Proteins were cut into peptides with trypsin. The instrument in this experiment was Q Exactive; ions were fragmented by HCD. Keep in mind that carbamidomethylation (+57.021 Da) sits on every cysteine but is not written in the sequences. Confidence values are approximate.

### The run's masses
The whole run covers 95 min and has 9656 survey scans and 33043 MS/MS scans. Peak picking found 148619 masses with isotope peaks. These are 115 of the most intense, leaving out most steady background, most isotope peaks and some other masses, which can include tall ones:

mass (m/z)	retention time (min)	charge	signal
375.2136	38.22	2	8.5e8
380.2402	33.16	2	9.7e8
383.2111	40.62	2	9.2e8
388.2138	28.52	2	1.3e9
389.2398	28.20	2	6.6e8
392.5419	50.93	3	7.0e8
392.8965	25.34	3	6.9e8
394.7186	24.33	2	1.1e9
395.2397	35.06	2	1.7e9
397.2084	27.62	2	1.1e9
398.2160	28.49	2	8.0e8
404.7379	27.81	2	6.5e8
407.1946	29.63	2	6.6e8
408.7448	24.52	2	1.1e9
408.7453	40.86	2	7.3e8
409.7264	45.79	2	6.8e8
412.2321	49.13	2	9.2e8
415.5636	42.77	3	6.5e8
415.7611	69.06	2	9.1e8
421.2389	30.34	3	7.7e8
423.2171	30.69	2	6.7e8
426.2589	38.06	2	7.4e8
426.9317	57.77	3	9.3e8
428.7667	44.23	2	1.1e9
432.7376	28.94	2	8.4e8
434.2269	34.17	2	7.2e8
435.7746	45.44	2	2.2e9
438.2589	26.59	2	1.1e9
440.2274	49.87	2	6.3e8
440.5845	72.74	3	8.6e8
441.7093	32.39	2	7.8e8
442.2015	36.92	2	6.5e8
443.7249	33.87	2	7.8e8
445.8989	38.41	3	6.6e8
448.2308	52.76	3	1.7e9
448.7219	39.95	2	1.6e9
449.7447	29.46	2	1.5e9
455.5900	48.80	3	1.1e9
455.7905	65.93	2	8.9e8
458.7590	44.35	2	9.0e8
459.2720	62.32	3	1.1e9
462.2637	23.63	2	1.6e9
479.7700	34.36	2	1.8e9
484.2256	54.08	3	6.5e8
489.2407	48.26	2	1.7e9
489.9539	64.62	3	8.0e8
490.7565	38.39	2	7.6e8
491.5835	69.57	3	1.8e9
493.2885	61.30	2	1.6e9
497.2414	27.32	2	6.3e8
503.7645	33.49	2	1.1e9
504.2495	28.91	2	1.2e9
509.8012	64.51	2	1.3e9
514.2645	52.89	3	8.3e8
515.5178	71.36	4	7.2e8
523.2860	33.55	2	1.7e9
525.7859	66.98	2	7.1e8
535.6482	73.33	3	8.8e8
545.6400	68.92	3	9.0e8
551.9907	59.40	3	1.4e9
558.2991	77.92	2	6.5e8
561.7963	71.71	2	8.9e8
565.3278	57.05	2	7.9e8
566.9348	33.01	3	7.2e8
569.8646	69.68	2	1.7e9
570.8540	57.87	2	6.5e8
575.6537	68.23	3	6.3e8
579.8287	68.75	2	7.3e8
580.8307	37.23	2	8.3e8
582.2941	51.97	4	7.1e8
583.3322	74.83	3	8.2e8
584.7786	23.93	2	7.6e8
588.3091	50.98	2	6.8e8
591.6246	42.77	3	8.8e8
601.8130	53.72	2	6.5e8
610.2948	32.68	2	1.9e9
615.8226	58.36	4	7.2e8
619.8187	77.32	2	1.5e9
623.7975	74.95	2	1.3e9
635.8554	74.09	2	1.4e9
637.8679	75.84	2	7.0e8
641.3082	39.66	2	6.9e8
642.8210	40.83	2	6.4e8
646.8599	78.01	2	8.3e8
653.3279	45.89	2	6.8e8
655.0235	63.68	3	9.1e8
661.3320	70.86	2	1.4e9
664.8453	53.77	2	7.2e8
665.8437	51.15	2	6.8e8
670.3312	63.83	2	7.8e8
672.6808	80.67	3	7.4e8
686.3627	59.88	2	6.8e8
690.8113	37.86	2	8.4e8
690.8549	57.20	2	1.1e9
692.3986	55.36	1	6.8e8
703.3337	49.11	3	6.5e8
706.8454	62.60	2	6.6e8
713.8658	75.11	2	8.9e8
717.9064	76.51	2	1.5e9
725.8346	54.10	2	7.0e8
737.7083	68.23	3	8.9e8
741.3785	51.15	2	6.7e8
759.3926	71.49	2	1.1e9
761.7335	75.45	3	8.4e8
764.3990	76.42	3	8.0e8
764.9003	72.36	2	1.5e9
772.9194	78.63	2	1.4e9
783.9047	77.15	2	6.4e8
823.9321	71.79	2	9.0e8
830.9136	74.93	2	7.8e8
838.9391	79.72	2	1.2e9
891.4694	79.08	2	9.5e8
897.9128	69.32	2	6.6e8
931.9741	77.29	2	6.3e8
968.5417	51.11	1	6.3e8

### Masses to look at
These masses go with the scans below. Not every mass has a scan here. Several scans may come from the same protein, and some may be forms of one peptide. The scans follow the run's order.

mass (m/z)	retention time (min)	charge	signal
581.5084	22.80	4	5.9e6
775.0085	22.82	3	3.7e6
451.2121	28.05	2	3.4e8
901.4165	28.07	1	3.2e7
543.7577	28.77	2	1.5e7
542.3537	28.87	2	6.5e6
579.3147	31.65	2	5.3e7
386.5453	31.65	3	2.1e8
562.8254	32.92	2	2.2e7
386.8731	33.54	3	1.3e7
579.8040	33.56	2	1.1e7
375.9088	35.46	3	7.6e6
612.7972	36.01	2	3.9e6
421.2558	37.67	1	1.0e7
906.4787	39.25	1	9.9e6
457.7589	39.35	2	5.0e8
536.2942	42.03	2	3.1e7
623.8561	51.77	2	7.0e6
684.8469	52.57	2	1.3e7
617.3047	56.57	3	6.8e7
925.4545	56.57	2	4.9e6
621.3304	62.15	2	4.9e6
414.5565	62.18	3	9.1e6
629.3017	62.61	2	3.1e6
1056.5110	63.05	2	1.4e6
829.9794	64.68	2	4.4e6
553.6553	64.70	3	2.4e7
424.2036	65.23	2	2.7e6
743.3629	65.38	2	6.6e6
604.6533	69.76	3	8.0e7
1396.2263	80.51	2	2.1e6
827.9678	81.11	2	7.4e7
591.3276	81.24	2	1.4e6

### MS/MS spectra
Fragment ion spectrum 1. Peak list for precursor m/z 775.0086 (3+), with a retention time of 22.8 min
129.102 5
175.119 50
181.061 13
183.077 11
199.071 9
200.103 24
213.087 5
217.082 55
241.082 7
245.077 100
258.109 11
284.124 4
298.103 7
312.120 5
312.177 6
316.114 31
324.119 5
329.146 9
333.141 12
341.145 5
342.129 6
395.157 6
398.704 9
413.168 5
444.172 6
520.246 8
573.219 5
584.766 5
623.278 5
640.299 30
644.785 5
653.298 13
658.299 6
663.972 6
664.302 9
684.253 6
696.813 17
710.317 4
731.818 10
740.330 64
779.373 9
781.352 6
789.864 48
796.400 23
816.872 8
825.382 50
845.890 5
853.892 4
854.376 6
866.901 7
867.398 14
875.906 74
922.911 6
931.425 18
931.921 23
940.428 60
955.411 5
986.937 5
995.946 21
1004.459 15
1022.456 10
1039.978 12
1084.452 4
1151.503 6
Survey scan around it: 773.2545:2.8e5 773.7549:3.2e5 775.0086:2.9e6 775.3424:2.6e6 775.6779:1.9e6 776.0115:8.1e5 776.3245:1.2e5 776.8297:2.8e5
Ranking:
* DEAQETAVSSHEQDRPACHR | 0.99
Marked peaks: y1 (175.119) | internal AQ (200.103) | a2 (217.082) | b2 (245.077) | internal QE (258.109) | b3-H2O (298.103) | y2 (312.177) | b3 (316.114) | internal EAQ (329.146) | y6²⁺ (398.704) | b4 (444.172) | y8²⁺ (520.246) | b5 (573.219) | y9²⁺ (584.766) | y5-NH3 (623.278) | y5 (640.299) | y10-NH3²⁺ (644.785) | y10²⁺ (653.298) | y11²⁺ (696.813) | y12-NH3²⁺ (731.818) | y12²⁺ (740.330) | y6-NH3 (779.373) | y13-NH3²⁺ (781.352) | y13²⁺ (789.864) | y6 (796.400) | y14-NH3²⁺ (816.872) | y14²⁺ (825.382) | y15-H2O²⁺ (866.901) | y15-NH3²⁺ (867.398) | y15²⁺ (875.906) | y16-H2O²⁺ (931.425) | y16-NH3²⁺ (931.921) | y16²⁺ (940.428) | y17-NH3²⁺ (995.946) | y17²⁺ (1004.459) | y8-NH3 (1022.456) | y18²⁺ (1039.978) | y9-NH3 (1151.503)

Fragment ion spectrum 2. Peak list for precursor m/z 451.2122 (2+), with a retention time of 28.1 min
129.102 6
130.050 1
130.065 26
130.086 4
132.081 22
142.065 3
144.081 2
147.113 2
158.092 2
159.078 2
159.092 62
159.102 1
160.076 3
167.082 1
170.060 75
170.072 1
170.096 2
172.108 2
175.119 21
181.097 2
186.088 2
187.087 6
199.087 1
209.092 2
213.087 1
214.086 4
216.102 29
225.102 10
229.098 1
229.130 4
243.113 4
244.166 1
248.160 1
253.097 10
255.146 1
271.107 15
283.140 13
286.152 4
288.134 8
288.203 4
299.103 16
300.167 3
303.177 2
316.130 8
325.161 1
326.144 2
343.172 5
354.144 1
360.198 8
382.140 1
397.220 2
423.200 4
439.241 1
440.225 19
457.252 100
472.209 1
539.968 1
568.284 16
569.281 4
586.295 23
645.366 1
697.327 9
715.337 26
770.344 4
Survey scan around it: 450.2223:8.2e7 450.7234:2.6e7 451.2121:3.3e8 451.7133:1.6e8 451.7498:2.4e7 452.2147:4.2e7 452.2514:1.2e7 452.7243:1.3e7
Ranking:
* WEEPGQR | 0.99
Marked peaks: y1-NH3 (158.092) | immonium W (159.092) | y1 (175.119) | internal GQ (186.088) | y4²⁺ (229.130) | internal PGQ (283.140) | y2-NH3 (286.152) | a2 (288.134) | y2 (303.177) | b2 (316.130) | y3-NH3 (343.172) | y3 (360.198) | y4-H2O (439.241) | y4-NH3 (440.225) | y4 (457.252) | y5-H2O (568.284) | y5 (586.295) | y6-H2O (697.327) | y6 (715.337)

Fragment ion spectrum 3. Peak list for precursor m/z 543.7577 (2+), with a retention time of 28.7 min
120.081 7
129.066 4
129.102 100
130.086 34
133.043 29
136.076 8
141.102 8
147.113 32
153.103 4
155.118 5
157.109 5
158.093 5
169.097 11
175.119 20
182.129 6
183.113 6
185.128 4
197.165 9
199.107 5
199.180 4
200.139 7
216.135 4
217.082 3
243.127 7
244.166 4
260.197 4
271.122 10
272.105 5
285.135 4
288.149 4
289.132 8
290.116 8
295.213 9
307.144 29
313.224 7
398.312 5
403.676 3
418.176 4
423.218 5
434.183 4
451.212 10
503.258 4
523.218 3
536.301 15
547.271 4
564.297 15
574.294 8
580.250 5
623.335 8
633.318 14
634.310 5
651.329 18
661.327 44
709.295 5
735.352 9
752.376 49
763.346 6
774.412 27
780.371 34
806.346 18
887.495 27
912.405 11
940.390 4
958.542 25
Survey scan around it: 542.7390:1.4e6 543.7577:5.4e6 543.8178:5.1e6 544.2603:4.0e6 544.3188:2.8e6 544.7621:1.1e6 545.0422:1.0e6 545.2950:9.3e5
Ranking:
* RMYLSECK | 0.99
Marked peaks: y1-H2O (129.102) | y1-NH3 (130.086) | immonium C(cam) (133.043) | immonium Y (136.076) | y1 (147.113) | b2-NH3 (271.122) | b2 (288.149) | y2-H2O (289.132) | y2-NH3 (290.116) | y2 (307.144) | y3-H2O (418.176) | a3 (423.218) | b3-NH3 (434.183) | b3 (451.212) | y4 (523.218) | a4 (536.301) | b4-NH3 (547.271) | b4 (564.297) | a5 (623.335) | b5-H2O (633.318) | b5 (651.329) | a6 (752.376) | b6-NH3 (763.346) | b6 (780.371)

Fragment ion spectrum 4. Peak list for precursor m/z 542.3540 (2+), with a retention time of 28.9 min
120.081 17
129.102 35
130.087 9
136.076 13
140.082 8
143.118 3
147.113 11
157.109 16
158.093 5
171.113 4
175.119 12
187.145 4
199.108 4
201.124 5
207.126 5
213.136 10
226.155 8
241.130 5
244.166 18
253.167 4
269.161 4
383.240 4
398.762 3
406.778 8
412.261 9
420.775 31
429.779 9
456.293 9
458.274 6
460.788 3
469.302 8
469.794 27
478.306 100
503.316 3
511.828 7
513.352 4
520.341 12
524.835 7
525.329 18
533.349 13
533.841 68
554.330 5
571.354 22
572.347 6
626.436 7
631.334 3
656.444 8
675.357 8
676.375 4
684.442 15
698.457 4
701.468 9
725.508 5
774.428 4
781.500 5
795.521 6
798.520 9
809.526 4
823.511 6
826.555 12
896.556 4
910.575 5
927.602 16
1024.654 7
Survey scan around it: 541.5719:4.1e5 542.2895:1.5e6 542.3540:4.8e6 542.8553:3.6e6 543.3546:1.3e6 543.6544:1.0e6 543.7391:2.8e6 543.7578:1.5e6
Ranking:
* RTTVLIRPK | 0.99
Marked peaks: y1-H2O (129.102) | y1-NH3 (130.087) | y1 (147.113) | y2-H2O (226.155) | b2-NH3 (241.130) | y2 (244.166) | y3-NH3 (383.240) | b7-NH3²⁺ (412.261) | b7²⁺ (420.775) | b4 (458.274) | b8-NH3²⁺ (460.788) | b8²⁺ (469.302) | y4 (513.352) | parent-H2O²⁺ (533.349) | parent-NH3²⁺ (533.841) | b5-NH3 (554.330) | b5 (571.354) | y5 (626.436) | a6 (656.444) | b6 (684.442) | y6 (725.508) | y7-NH3 (809.526) | b7-NH3 (823.511) | y7 (826.555) | y8-NH3 (910.575) | y8 (927.602)

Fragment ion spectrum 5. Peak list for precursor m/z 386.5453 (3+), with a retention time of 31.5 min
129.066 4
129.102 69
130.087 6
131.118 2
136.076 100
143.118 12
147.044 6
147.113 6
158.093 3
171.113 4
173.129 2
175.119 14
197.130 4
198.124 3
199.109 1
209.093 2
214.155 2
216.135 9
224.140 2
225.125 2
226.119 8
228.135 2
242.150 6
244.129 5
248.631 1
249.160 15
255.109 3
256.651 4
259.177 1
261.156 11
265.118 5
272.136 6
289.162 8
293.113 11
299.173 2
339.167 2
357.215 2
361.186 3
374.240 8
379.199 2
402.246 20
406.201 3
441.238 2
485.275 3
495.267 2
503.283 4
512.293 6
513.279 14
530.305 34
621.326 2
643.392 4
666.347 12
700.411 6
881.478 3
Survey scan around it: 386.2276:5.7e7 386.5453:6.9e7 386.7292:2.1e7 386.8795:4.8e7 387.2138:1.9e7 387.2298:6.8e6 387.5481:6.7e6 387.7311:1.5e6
Ranking:
* YISKYELNK | 0.99
Marked peaks: y1-H2O (129.102) | y1-NH3 (130.087) | immonium Y (136.076) | y1 (147.113) | y2-NH3 (244.129) | a2 (249.160) | y2 (261.156) | y3-NH3 (357.215) | internal SKY-H2O (361.186) | y3 (374.240) | internal SKY (379.199) | internal YEL (406.201) | y7²⁺ (441.238) | y4-H2O (485.275) | y4 (503.283) | y5 (666.347) | y7 (881.478)

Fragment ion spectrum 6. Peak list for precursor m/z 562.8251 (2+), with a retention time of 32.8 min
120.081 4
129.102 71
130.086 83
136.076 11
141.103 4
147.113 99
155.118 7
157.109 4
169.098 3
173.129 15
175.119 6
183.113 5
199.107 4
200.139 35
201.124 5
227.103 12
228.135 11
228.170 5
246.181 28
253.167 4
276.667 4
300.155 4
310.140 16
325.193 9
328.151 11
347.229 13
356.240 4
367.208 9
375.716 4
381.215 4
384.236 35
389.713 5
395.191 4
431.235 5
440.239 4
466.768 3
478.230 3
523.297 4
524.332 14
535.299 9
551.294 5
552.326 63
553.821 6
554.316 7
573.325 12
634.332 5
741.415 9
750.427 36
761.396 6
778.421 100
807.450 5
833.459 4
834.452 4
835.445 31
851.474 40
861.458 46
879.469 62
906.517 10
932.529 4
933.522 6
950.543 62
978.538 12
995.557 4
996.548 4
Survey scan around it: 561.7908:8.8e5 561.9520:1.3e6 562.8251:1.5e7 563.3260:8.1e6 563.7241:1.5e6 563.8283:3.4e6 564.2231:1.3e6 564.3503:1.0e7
Ranking:
* NIRPAPETVK | 0.99
Marked peaks: y1-H2O (129.102) | y1-NH3 (130.086) | internal PA-CO (141.103) | y1 (147.113) | internal PA (169.098) | internal TV-CO (173.129) | internal TV-H2O (183.113) | internal PE-CO (199.107) | a2 (200.139) | internal TV (201.124) | internal PE (227.103) | b2 (228.135) | y2-H2O (228.170) | y2 (246.181) | b5²⁺ (276.667) | internal PET-H2O (310.140) | b6²⁺ (325.193) | internal PET (328.151) | y3 (347.229) | a3 (356.240) | b3-NH3 (367.208) | b3 (384.236) | b7²⁺ (389.713) | internal PAPE (395.191) | b8-H2O²⁺ (431.235) | b8²⁺ (440.239) | a5 (524.332) | b5-NH3 (535.299) | b5 (552.326) | parent-H2O²⁺ (553.821) | parent-NH3²⁺ (554.316) | y5 (573.325) | y7 (741.415) | a7 (750.427) | b7-NH3 (761.396) | b7 (778.421) | a8 (851.474) | b8-H2O (861.458) | b8 (879.469) | a9 (950.543) | b9 (978.538)

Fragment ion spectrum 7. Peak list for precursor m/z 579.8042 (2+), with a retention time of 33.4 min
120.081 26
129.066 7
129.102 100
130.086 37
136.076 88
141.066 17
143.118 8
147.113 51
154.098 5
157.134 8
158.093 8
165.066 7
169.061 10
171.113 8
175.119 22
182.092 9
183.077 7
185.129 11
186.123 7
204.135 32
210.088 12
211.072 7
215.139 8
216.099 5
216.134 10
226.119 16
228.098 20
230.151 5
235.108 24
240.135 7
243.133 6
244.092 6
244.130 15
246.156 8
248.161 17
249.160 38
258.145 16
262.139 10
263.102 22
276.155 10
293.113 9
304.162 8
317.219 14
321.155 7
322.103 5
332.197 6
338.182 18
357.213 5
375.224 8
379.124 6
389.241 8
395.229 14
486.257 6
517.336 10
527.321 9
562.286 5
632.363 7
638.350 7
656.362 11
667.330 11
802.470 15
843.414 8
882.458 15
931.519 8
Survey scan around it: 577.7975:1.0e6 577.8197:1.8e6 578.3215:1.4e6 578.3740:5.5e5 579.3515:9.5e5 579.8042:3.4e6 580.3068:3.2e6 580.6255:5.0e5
Compared with scan 5, the neutral mass is about 0.98 Da heavier. Recurring here: that scan's y1. Shifted by that mass: that scan's y2 to 262.139, y3 to 375.224, y5 to 667.330, y7 to 882.458.
Ranking:
* YISKYELN[Deamidated]K | 0.99
Marked peaks: y1-H2O (129.102) | y1-NH3 (130.086) | immonium Y (136.076) | y1 (147.113) | y2-H2O (244.130) | a2 (249.160) | y2 (262.139) | y3-H2O (357.213) | y3 (375.224) | y4-H2O (486.257) | y5 (667.330) | y7 (882.458)

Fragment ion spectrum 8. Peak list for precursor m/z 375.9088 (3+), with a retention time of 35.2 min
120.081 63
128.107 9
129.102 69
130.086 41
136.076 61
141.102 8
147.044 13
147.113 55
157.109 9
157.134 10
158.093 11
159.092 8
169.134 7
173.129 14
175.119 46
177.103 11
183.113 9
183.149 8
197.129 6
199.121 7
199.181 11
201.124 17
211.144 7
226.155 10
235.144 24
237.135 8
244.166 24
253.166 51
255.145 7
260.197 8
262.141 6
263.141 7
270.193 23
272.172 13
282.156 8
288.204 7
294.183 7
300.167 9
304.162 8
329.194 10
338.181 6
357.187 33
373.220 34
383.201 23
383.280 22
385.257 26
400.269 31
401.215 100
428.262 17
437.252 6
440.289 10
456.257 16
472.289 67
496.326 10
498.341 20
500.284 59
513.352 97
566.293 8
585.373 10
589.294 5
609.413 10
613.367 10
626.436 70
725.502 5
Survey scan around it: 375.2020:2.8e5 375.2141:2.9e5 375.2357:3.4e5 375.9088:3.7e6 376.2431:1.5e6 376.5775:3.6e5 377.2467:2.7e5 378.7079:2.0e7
Relative to scan 4, this peptide measures about 42.01 Da heavier. The peaks in common include scan 4's y1, y2, y4, y5 and y6. Shifted by that mass: scan 4's b4 to 500.284, b5 to 613.367.
Ranking:
* [Acetyl]-RTTVLIRPK | 0.85
* something unlisted | 0.15
Marked peaks: y1-H2O (129.102) | y1-NH3 (130.086) | y1 (147.113) | internal TV-CO (173.129) | internal TV-H2O (183.113) | b1 (199.121) | internal TV (201.124) | y2-H2O (226.155) | y2 (244.166) | internal IR (270.193) | a2 (272.172) | b2-H2O (282.156) | b2 (300.167) | a3 (373.220) | b3-H2O (383.201) | y3 (400.269) | b3 (401.215) | a4 (472.289) | y4-NH3 (496.326) | b4 (500.284) | y4 (513.352) | a5 (585.373) | y5-NH3 (609.413) | b5 (613.367) | y5 (626.436) | y6 (725.502)

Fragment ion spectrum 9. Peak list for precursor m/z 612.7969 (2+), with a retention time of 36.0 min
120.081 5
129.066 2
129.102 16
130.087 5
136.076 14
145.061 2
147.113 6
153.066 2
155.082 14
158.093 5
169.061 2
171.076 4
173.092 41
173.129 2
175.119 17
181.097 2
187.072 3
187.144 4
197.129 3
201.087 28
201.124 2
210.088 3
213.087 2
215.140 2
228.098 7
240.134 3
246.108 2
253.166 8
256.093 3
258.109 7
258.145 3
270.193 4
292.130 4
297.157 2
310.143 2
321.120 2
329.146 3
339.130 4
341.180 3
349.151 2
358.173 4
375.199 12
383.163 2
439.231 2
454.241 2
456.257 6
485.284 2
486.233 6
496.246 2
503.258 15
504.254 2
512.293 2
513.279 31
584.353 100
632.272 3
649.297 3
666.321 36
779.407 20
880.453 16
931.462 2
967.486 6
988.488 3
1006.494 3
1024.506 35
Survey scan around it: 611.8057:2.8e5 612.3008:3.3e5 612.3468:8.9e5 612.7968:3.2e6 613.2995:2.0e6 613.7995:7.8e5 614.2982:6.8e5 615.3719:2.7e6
Ranking:
* AEGSTLYQGE[Methyl]R | 0.90
Marked peaks: immonium Y (136.076) | internal GS (145.061) | y1-NH3 (158.093) | internal EG-H2O (169.061) | a2 (173.092) | y1 (175.119) | internal EG (187.072) | internal TL-CO (187.144) | internal TL-H2O (197.129) | b2 (201.087) | internal TL (215.140) | internal GST-H2O (228.098) | internal GST (246.108) | b3 (258.109) | internal YQ (292.130) | internal QGE[Methyl] (329.146) | internal YQG (349.151) | y3-NH3 (358.173) | y3 (375.199) | y4-NH3 (486.233) | y4 (503.258) | y5-NH3 (649.297) | y5 (666.321) | y6 (779.407) | y7 (880.453) | y8 (967.486) | y9-H2O (1006.494) | y9 (1024.506)

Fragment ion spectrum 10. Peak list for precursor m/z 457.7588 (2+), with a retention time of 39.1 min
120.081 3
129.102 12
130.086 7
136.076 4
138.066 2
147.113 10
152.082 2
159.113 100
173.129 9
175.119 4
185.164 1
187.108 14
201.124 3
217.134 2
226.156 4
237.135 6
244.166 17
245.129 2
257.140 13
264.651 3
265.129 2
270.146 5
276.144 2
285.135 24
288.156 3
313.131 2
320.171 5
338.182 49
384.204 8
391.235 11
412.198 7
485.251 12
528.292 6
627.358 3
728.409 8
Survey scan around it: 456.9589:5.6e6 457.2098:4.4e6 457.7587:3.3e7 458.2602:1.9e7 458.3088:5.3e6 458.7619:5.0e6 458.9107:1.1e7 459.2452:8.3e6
Ranking:
* SVTVHFPK | 0.99
Marked peaks: immonium F (120.081) | y1-H2O (129.102) | y1-NH3 (130.086) | y1 (147.113) | a2 (159.113) | internal VT-CO (173.129) | b2 (187.108) | internal VT (201.124) | internal FP-CO (217.134) | y2-H2O (226.156) | internal VH (237.135) | y2 (244.166) | internal FP (245.129) | internal HF-CO (257.140) | y4²⁺ (264.651) | b3-H2O (270.146) | internal HF (285.135) | b3 (288.156) | internal TVH-H2O (320.171) | internal TVH (338.182) | internal VHF (384.204) | y3 (391.235) | internal TVHF (485.251) | y4 (528.292) | y5 (627.358) | y6 (728.409)

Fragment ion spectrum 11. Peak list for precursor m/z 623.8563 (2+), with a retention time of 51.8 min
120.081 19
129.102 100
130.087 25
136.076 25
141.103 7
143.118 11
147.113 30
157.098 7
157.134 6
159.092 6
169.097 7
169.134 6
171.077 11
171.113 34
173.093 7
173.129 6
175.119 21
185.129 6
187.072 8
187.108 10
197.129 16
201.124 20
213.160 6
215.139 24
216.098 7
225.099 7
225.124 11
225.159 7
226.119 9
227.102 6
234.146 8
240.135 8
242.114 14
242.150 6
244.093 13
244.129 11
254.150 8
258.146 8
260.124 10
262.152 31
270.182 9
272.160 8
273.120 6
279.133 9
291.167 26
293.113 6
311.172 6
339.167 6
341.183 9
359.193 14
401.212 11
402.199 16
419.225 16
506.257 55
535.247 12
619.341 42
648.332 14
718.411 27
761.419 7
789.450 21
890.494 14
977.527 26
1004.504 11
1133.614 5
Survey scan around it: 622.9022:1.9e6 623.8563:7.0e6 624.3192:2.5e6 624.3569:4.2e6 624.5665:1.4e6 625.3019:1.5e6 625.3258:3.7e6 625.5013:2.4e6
Ranking:
* LGVSTAVLSQGSK | 0.99
Marked peaks: y1-H2O (129.102) | y1-NH3 (130.087) | a2 (143.118) | y1 (147.113) | b2 (171.113) | internal GVS-H2O (226.119) | y2 (234.146) | internal STA-H2O (242.114) | internal GVS (244.129) | internal TAV-H2O (254.150) | internal STA (260.124) | b3 (270.182) | internal TAV (272.160) | internal SQG (273.120) | y3 (291.167) | internal VSTA (359.193) | y4-H2O (401.212) | y4-NH3 (402.199) | y4 (419.225) | y5 (506.257) | y6 (619.341) | y7 (718.411) | y8 (789.450) | y9 (890.494) | y10 (977.527) | y12 (1133.614)

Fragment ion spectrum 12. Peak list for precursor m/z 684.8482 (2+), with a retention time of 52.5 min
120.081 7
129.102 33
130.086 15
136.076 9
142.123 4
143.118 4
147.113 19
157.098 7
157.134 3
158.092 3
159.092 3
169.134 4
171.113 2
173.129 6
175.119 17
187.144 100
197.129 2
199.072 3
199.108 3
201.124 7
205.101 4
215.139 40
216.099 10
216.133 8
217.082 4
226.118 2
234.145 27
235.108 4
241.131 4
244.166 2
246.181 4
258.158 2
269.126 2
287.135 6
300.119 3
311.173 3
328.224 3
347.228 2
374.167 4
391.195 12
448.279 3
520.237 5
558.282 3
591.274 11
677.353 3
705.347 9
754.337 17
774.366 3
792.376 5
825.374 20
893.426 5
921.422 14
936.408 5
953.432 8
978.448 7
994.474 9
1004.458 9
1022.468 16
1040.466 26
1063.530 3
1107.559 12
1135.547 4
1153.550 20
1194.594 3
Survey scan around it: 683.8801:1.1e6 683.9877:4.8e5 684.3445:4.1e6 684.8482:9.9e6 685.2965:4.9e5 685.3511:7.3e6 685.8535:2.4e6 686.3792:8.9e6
Ranking:
* TRNWFSETISK | 0.99
Marked peaks: immonium F (120.081) | y1-H2O (129.102) | y1-NH3 (130.086) | y1 (147.113) | immonium W (159.092) | y2-H2O (216.133) | y2 (234.145) | b2-NH3 (241.131) | b2 (258.158) | y3 (347.228) | y4 (448.279) | b4 (558.282) | a5 (677.353) | b5 (705.347) | b6-H2O (774.366) | b6 (792.376) | a7 (893.426) | b7 (921.422) | a8 (994.474) | b8-H2O (1004.458) | b8 (1022.468) | a9 (1107.559) | b9 (1135.547)
Probably mixed in: TILSQAYAESER, charge 2, m/z 684.34; its peaks: y1 (175.119) | b2 (215.139) | b3 (328.224) | y3 (391.195) | y4 (520.237) | y5 (591.274) | y6 (754.337) | y7 (825.374) | y8 (953.432) | y9 (1040.466) | y10 (1153.550)

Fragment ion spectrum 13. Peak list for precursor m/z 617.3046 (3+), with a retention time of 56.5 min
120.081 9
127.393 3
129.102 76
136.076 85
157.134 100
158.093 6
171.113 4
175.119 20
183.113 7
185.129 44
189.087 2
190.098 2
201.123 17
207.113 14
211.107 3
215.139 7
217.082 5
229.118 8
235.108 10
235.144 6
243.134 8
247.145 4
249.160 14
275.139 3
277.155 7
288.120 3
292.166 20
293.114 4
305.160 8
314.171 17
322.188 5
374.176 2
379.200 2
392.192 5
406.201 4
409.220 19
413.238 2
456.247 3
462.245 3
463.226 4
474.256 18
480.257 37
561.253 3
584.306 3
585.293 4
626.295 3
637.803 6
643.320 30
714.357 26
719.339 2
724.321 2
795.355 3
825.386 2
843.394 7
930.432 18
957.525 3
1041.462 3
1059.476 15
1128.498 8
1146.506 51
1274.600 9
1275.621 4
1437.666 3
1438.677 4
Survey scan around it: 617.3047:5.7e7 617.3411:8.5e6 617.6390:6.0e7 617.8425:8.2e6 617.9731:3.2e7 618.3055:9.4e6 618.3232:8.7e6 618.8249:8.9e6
Ranking:
* ALEVYKSESEAYASFR | 0.99
Marked peaks: immonium F (120.081) | immonium Y (136.076) | a2 (157.134) | y1-NH3 (158.093) | y1 (175.119) | b2 (185.129) | internal SE-CO (189.087) | internal EV-CO (201.123) | internal AY-CO (207.113) | internal EV-H2O (211.107) | internal LE-CO (215.139) | internal SE (217.082) | internal EV (229.118) | internal AY (235.108) | internal LE (243.134) | internal SEA (288.120) | internal YK (292.166) | y2-NH3 (305.160) | b3 (314.171) | y2 (322.188) | internal YKS (379.200) | y3-NH3 (392.192) | y3 (409.220) | b4 (413.238) | y4-H2O (462.245) | y4-NH3 (463.226) | y4 (480.257) | y5-NH3 (626.295) | y11²⁺ (637.803) | y5 (643.320) | y6 (714.357) | y12²⁺ (719.339) | y7-H2O (825.386) | y7 (843.394) | y8 (930.432) | y9-H2O (1041.462) | y9 (1059.476) | y10-H2O (1128.498) | y10 (1146.506) | y11 (1274.600) | y12 (1437.666) | y12 isotope (1438.677)

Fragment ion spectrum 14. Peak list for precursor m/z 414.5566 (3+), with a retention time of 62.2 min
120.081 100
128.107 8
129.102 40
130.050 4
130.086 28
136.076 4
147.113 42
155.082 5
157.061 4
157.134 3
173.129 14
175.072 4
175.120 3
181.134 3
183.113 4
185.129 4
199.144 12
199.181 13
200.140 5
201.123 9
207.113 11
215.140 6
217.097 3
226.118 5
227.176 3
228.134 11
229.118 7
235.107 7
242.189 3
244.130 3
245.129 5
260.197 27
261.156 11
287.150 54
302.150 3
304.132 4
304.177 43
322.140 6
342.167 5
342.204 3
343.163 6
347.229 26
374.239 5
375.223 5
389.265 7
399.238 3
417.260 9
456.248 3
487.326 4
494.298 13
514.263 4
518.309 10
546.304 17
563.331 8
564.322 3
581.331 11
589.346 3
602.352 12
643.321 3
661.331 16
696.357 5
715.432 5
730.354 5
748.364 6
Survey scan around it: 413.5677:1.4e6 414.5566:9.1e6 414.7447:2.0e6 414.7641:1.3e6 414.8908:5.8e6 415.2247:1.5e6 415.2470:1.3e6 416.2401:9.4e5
Ranking:
* FRIEDSFSLK | 0.99
Marked peaks: immonium F (120.081) | y1-H2O (129.102) | y1-NH3 (130.086) | y1 (147.113) | internal SL-CO (173.129) | internal SL-H2O (183.113) | internal SL (201.123) | internal SF-CO (207.113) | internal SF-H2O (217.097) | internal SF (235.107) | y2-H2O (242.189) | y2 (260.197) | b2-NH3 (287.150) | internal SFS-H2O (304.132) | b2 (304.177) | internal SFS (322.140) | y3 (347.229) | a3 (389.265) | internal RIE (399.238) | b3 (417.260) | y4 (494.298) | internal RIED (514.263) | a4 (518.309) | b4 (546.304) | y5 (581.331) | b5-H2O (643.321) | b5 (661.331) | y6 (696.357) | b6-H2O (730.354) | b6 (748.364)

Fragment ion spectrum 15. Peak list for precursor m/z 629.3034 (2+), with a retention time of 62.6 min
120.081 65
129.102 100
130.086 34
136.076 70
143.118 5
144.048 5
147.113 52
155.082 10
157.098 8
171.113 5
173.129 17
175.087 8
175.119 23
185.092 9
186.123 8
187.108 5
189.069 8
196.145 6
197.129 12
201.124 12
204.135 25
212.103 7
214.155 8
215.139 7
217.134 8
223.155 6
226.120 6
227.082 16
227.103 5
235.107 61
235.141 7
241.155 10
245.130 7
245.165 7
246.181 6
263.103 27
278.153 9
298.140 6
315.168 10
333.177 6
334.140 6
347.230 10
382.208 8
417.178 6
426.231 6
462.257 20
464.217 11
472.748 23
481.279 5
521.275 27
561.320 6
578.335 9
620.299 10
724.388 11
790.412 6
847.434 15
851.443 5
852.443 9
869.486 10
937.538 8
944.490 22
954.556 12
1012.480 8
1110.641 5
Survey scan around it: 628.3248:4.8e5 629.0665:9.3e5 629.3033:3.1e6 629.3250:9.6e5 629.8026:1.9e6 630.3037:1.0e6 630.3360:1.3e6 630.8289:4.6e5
Ranking:
* FPSGTFDQVMK as its M+1 isotope | 0.55
* something unlisted | 0.45
Marked peaks: immonium F (120.081) | y1-H2O (129.102) | y1-NH3 (130.086) | y1 (147.113) | a2 (217.134) | b2 (245.130) | y2 (278.153) | y5 (620.299) | y9 (1012.480)

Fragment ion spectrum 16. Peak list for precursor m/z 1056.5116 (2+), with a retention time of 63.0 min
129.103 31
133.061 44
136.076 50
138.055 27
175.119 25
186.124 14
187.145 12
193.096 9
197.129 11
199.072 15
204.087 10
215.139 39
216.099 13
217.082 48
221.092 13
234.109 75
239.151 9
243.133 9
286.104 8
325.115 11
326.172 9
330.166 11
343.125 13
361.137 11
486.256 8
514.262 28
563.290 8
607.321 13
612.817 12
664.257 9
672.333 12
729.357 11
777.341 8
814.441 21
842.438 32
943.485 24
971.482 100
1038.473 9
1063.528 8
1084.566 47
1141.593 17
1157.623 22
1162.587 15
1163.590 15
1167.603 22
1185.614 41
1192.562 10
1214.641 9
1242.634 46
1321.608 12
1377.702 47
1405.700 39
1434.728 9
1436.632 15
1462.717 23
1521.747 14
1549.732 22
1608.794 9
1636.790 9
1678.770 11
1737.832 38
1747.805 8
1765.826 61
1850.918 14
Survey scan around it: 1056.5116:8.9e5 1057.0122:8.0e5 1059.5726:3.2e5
Ranking:
* VREEGTGLELTGYGSSEITN | 0.99
Marked peaks: y1 (133.061) | immonium Y (136.076) | internal LT-CO (187.145) | internal GY-CO (193.096) | internal LT-H2O (197.129) | internal LT (215.139) | y2-H2O (216.099) | y2-NH3 (217.082) | internal GY (221.092) | y2 (234.109) | b2-NH3 (239.151) | internal LE (243.133) | y3-NH3 (330.166) | internal GSSE (361.137) | b4 (514.262) | b12-H2O²⁺ (612.817) | b6 (672.333) | b7 (729.357) | a8 (814.441) | b8 (842.438) | a9 (943.485) | b9 (971.482) | b10 (1084.566) | a11 (1157.623) | b11-H2O (1167.603) | b11 (1185.614) | a12 (1214.641) | b12 (1242.634) | a13 (1377.702) | b13 (1405.700) | a14 (1434.728) | b14 (1462.717) | a16 (1608.794) | b16 (1636.790) | a17 (1737.832) | b17-H2O (1747.805) | b17 (1765.826)

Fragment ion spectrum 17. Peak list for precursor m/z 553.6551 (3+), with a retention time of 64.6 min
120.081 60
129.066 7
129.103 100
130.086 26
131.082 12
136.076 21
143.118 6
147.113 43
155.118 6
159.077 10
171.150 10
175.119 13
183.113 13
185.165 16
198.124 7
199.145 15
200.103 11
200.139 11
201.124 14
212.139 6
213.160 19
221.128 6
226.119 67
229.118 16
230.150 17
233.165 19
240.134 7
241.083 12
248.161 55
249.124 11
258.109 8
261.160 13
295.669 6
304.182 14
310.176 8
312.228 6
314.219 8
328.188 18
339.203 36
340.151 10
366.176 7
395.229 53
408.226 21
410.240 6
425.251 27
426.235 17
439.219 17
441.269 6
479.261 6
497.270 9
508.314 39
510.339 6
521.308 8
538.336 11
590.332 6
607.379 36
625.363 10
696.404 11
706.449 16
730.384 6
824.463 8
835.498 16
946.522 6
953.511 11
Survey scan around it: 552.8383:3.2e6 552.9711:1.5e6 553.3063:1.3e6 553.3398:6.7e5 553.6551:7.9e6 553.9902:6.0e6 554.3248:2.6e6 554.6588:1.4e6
Ranking:
* KAPQLSAQEVVLFTK | 0.99
Marked peaks: immonium F (120.081) | y1-H2O (129.103) | y1-NH3 (130.086) | internal SA-CO (131.082) | y1 (147.113) | internal SA (159.077) | internal VV-CO (171.150) | b2-NH3 (183.113) | internal VL-CO (185.165) | internal PQ-CO (198.124) | internal VV (199.145) | internal AQ (200.103) | b2 (200.139) | internal LS (201.124) | internal VL (213.160) | internal FT-CO (221.128) | internal PQ (226.119) | internal EV (229.118) | y2-H2O (230.150) | y2 (248.161) | internal FT (249.124) | internal QE (258.109) | b5-NH3²⁺ (261.160) | b6-H2O²⁺ (304.182) | internal EVV-H2O (310.176) | internal VVL (312.228) | internal EVV (328.188) | internal PQL (339.203) | y3 (395.229) | b4-NH3 (408.226) | internal APQL (410.240) | b4 (425.251) | internal PQLS (426.235) | internal EVVL (441.269) | internal PQLSA (497.270) | y4 (508.314) | a5 (510.339) | b5-NH3 (521.308) | b5 (538.336) | y5 (607.379) | b6 (625.363) | b7 (696.404) | y6 (706.449) | b8 (824.463) | y7 (835.498) | y8-NH3 (946.522) | b9 (953.511)

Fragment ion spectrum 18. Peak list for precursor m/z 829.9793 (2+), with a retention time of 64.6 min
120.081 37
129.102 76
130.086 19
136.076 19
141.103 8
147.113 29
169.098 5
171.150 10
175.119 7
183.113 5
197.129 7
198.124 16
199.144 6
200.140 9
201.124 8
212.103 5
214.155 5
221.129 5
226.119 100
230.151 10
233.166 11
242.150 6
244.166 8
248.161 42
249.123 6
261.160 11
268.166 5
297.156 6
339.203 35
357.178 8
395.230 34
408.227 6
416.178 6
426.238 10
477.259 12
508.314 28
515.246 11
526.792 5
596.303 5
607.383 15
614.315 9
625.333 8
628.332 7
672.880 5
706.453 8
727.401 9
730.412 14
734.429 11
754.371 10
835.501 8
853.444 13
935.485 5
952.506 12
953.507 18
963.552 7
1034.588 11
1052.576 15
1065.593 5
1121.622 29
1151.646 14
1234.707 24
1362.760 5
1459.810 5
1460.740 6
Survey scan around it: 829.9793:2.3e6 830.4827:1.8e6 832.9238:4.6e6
The same neutral mass as scan 17, in a different charge state and at about the same time. Shared peaks include scan 17's b9, y1, y2, y3, y4, y5, y6 and y7.
Ranking:
* KAPQLSAQEVVLFTK | 0.99
Marked peaks: immonium F (120.081) | y1-H2O (129.102) | y1-NH3 (130.086) | internal AP-CO (141.103) | y1 (147.113) | internal AP (169.098) | internal VV-CO (171.150) | b2-NH3 (183.113) | internal PQ-CO (198.124) | internal VV (199.144) | b2 (200.140) | internal LS (201.124) | internal QL-CO (214.155) | internal FT-CO (221.129) | internal PQ (226.119) | y2-H2O (230.151) | internal LF-CO (233.166) | internal QL (242.150) | y2 (248.161) | internal FT (249.123) | internal LF (261.160) | internal APQ (297.156) | internal PQL (339.203) | internal QEV (357.178) | y3 (395.230) | b4-NH3 (408.227) | internal SAQE (416.178) | internal PQLS (426.238) | b9²⁺ (477.259) | y4 (508.314) | b10²⁺ (526.792) | y5 (607.383) | internal PQLSAQ (625.333) | y12-H2O²⁺ (672.880) | y6 (706.453) | y13²⁺ (730.412) | y7 (835.501) | b9 (953.507) | y8 (963.552) | y9 (1034.588) | b10 (1052.576) | y10 (1121.622) | b11 (1151.646) | y11 (1234.707) | y12 (1362.760) | y13 (1459.810)

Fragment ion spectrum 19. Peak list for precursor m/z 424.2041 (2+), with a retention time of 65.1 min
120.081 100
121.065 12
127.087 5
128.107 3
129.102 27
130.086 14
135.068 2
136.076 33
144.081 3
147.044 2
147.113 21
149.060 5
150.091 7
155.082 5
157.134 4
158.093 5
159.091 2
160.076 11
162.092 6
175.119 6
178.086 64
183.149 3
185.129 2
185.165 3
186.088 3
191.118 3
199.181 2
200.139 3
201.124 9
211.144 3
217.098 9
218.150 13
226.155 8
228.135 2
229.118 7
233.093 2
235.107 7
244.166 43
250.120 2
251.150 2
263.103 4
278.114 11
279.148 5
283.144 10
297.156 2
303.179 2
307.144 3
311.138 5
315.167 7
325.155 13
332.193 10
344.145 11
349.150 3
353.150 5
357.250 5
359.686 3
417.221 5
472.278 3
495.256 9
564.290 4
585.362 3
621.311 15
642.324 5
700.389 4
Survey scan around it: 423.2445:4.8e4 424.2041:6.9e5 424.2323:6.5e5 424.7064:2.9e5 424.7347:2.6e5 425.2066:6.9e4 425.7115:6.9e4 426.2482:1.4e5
Ranking: no confident match

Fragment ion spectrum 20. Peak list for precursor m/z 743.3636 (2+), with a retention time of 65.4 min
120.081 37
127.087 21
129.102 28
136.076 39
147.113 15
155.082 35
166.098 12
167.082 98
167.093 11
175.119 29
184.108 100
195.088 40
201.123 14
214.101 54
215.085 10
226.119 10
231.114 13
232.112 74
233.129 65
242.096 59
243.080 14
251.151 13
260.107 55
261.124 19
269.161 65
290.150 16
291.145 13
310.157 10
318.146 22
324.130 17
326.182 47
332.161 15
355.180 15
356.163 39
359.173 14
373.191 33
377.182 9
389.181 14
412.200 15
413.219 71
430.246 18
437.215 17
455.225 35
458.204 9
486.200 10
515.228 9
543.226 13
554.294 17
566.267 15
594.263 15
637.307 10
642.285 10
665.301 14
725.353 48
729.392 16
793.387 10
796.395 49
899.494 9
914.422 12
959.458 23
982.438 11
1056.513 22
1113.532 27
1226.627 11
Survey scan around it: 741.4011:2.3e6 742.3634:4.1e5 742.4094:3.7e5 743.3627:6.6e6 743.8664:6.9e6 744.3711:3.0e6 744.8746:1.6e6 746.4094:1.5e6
Ranking:
* QMLGPYAGNVEGHL | 0.99
Marked peaks: internal GP-CO (127.087) | immonium Y (136.076) | internal GP (155.082) | internal GH-CO (167.093) | internal GH (195.088) | a2 (232.112) | internal PY-CO (233.129) | b2-H2O (242.096) | b2-NH3 (243.080) | y2-H2O (251.151) | b2 (260.107) | internal PY (261.124) | y2 (269.161) | internal GPY (318.146) | internal EGH (324.130) | y3 (326.182) | internal PYA (332.161) | b3-H2O (355.180) | b3-NH3 (356.163) | b3 (373.191) | internal GPYA (389.181) | b4-H2O (412.200) | y4-H2O (437.215) | y4 (455.225) | y5 (554.294) | y7 (725.353) | y8 (796.395) | b9-H2O (914.422) | y9 (959.458) | y10 (1056.513) | y11 (1113.532) | y12 (1226.627)

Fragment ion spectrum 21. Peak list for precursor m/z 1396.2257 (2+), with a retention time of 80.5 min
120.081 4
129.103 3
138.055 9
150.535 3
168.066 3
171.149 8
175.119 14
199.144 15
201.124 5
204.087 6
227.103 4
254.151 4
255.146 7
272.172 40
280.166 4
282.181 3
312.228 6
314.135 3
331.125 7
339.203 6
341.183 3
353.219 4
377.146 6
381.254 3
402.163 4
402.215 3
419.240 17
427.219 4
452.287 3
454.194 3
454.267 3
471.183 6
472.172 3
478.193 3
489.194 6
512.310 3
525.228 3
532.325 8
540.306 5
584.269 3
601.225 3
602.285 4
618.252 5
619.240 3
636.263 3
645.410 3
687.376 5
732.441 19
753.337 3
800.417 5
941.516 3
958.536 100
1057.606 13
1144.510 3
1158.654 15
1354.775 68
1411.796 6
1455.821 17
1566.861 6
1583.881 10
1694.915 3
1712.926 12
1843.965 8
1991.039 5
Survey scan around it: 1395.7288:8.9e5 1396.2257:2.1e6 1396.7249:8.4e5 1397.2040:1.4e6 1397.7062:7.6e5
Ranking:
* VVLSATNDFMEQTPVTVPESLLFPR as its M+1 isotope | 0.99
Marked peaks: immonium F (120.081) | a2 (171.149) | y1 (175.119) | b2 (199.144) | internal LS (201.124) | internal PE (227.103) | y2-NH3 (255.146) | y2 (272.172) | b3 (312.228) | internal PES (314.135) | internal TND (331.125) | internal NDF (377.146) | b4-H2O (381.254) | internal ATND (402.163) | y3-NH3 (402.215) | y3 (419.240) | internal TVPE (427.219) | b5-H2O (452.287) | internal TNDF (478.193) | y4 (532.325) | internal PESLL (540.306) | y5 (645.410) | internal PESLLF (687.376) | y6 (732.441) | b8 (800.417) | y8-NH3 (941.516) | y8 (958.536) | y9 (1057.606) | y10 (1158.654) | y12 (1354.775) | y13 (1455.821) | y14-NH3 (1566.861) | y14 (1583.881) | y15-H2O (1694.915) | y15 (1712.926) | y16 (1843.965) | y17 (1991.039)

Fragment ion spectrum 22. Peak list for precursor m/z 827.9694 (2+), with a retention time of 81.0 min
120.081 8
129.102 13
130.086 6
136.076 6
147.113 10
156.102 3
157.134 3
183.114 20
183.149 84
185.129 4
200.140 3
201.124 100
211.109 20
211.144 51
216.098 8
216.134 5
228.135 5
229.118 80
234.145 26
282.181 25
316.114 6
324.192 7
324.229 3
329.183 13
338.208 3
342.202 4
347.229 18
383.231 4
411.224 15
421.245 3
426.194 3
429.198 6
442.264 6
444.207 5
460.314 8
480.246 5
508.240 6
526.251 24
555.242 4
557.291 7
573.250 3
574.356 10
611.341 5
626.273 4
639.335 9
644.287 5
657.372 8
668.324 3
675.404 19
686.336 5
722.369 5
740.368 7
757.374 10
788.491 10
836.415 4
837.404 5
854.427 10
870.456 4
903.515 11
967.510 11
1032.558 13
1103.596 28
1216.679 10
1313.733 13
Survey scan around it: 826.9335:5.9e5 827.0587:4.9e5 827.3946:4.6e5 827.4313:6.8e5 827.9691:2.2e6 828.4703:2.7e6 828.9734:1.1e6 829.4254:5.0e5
Ranking:
* EVLPLAEDITNILSK | 0.99
Marked peaks: y1-H2O (129.102) | y1-NH3 (130.086) | y1 (147.113) | internal LA-CO (157.134) | internal LP-CO (183.149) | internal LA (185.129) | internal NI-CO (200.140) | a2 (201.124) | b2-H2O (211.109) | internal LP (211.144) | internal TN (216.098) | y2-H2O (216.134) | internal NI (228.135) | b2 (229.118) | y2 (234.145) | internal PLA (282.181) | internal AED (316.114) | b3-H2O (324.192) | internal LPL (324.229) | internal ITN (329.183) | b3 (342.202) | y3 (347.229) | internal PLAE (411.224) | b4-H2O (421.245) | internal LAED (429.198) | internal ITNI (442.264) | internal DITN (444.207) | y4 (460.314) | internal PLAED (526.251) | y5 (574.356) | internal PLAEDI (639.335) | y12²⁺ (657.372) | y6 (675.404) | y7 (788.491) | y8 (903.515) | y9 (1032.558) | y10 (1103.596) | y11 (1216.679) | y12 (1313.733)

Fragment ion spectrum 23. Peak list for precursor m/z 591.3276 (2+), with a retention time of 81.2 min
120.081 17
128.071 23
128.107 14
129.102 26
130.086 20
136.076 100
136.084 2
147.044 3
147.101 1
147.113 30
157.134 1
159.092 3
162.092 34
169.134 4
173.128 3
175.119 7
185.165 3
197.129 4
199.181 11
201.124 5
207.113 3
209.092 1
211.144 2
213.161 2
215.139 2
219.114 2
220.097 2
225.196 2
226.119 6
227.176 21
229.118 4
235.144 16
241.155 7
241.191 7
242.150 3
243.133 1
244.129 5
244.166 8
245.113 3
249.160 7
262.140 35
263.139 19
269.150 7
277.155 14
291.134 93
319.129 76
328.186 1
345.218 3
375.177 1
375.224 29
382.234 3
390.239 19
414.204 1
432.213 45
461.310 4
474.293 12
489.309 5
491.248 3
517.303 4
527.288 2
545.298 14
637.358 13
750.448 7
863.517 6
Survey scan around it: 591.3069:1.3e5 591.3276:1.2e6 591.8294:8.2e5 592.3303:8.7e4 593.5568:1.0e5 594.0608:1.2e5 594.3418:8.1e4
Ranking:
* [Delta:H(2)C(2)]-YELIYVLDK | 0.90
Marked peaks: y1-H2O (129.102) | y1-NH3 (130.086) | immonium Y (136.076) | y1 (147.113) | a1 (162.092) | internal VL-CO (185.165) | internal LI-CO (199.181) | internal LD-CO (201.124) | internal VL (213.161) | internal EL-CO (215.139) | internal LI (227.176) | internal LD (229.118) | internal YV-CO (235.144) | internal EL (243.133) | y2-H2O (244.129) | y2-NH3 (245.113) | internal IY-CO (249.160) | y2 (262.140) | internal YV (263.139) | internal IY (277.155) | a2 (291.134) | b2 (319.129) | internal VLD (328.186) | y3 (375.224) | internal LIY (390.239) | b3-H2O (414.204) | b3 (432.213) | y4 (474.293) | internal LIYV (489.309) | internal YVLD (491.248) | a4 (517.303) | b4-H2O (527.288) | b4 (545.298) | y5 (637.358) | y7 (863.517)

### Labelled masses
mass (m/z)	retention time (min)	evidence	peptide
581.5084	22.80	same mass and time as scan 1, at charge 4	DEAQETAVSSHEQDRPACHR
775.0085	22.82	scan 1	DEAQETAVSSHEQDRPACHR
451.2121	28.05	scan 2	WEEPGQR
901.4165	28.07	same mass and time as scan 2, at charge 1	WEEPGQR
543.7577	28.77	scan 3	RMYLSECK
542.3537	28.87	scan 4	RTTVLIRPK
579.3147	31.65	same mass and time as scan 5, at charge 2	YISKYELNK
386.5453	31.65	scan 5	YISKYELNK
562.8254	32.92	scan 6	NIRPAPETVK
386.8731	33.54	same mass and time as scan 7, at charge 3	YISKYELN[Deamidated]K
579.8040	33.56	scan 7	YISKYELN[Deamidated]K
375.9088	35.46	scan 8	[Acetyl]-RTTVLIRPK
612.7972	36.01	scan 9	AEGSTLYQGE[Methyl]R
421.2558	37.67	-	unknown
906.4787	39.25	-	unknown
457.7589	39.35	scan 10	SVTVHFPK
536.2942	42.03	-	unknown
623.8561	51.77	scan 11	LGVSTAVLSQGSK
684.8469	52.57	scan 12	TRNWFSETISK
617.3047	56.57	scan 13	ALEVYKSESEAYASFR
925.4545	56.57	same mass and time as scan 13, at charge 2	ALEVYKSESEAYASFR
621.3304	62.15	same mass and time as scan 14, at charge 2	FRIEDSFSLK
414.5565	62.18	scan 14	FRIEDSFSLK
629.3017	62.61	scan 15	FPSGTFDQVMK as its M+1 isotope (uncertain)
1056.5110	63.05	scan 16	VREEGTGLELTGYGSSEITN
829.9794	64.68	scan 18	KAPQLSAQEVVLFTK
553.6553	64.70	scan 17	KAPQLSAQEVVLFTK
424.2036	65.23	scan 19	unknown
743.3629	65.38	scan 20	QMLGPYAGNVEGHL
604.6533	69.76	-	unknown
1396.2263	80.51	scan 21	VVLSATNDFMEQTPVTVPESLLFPR as its M+1 isotope
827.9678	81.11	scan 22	EVLPLAEDITNILSK
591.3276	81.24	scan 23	[Delta:H(2)C(2)]-YELIYVLDK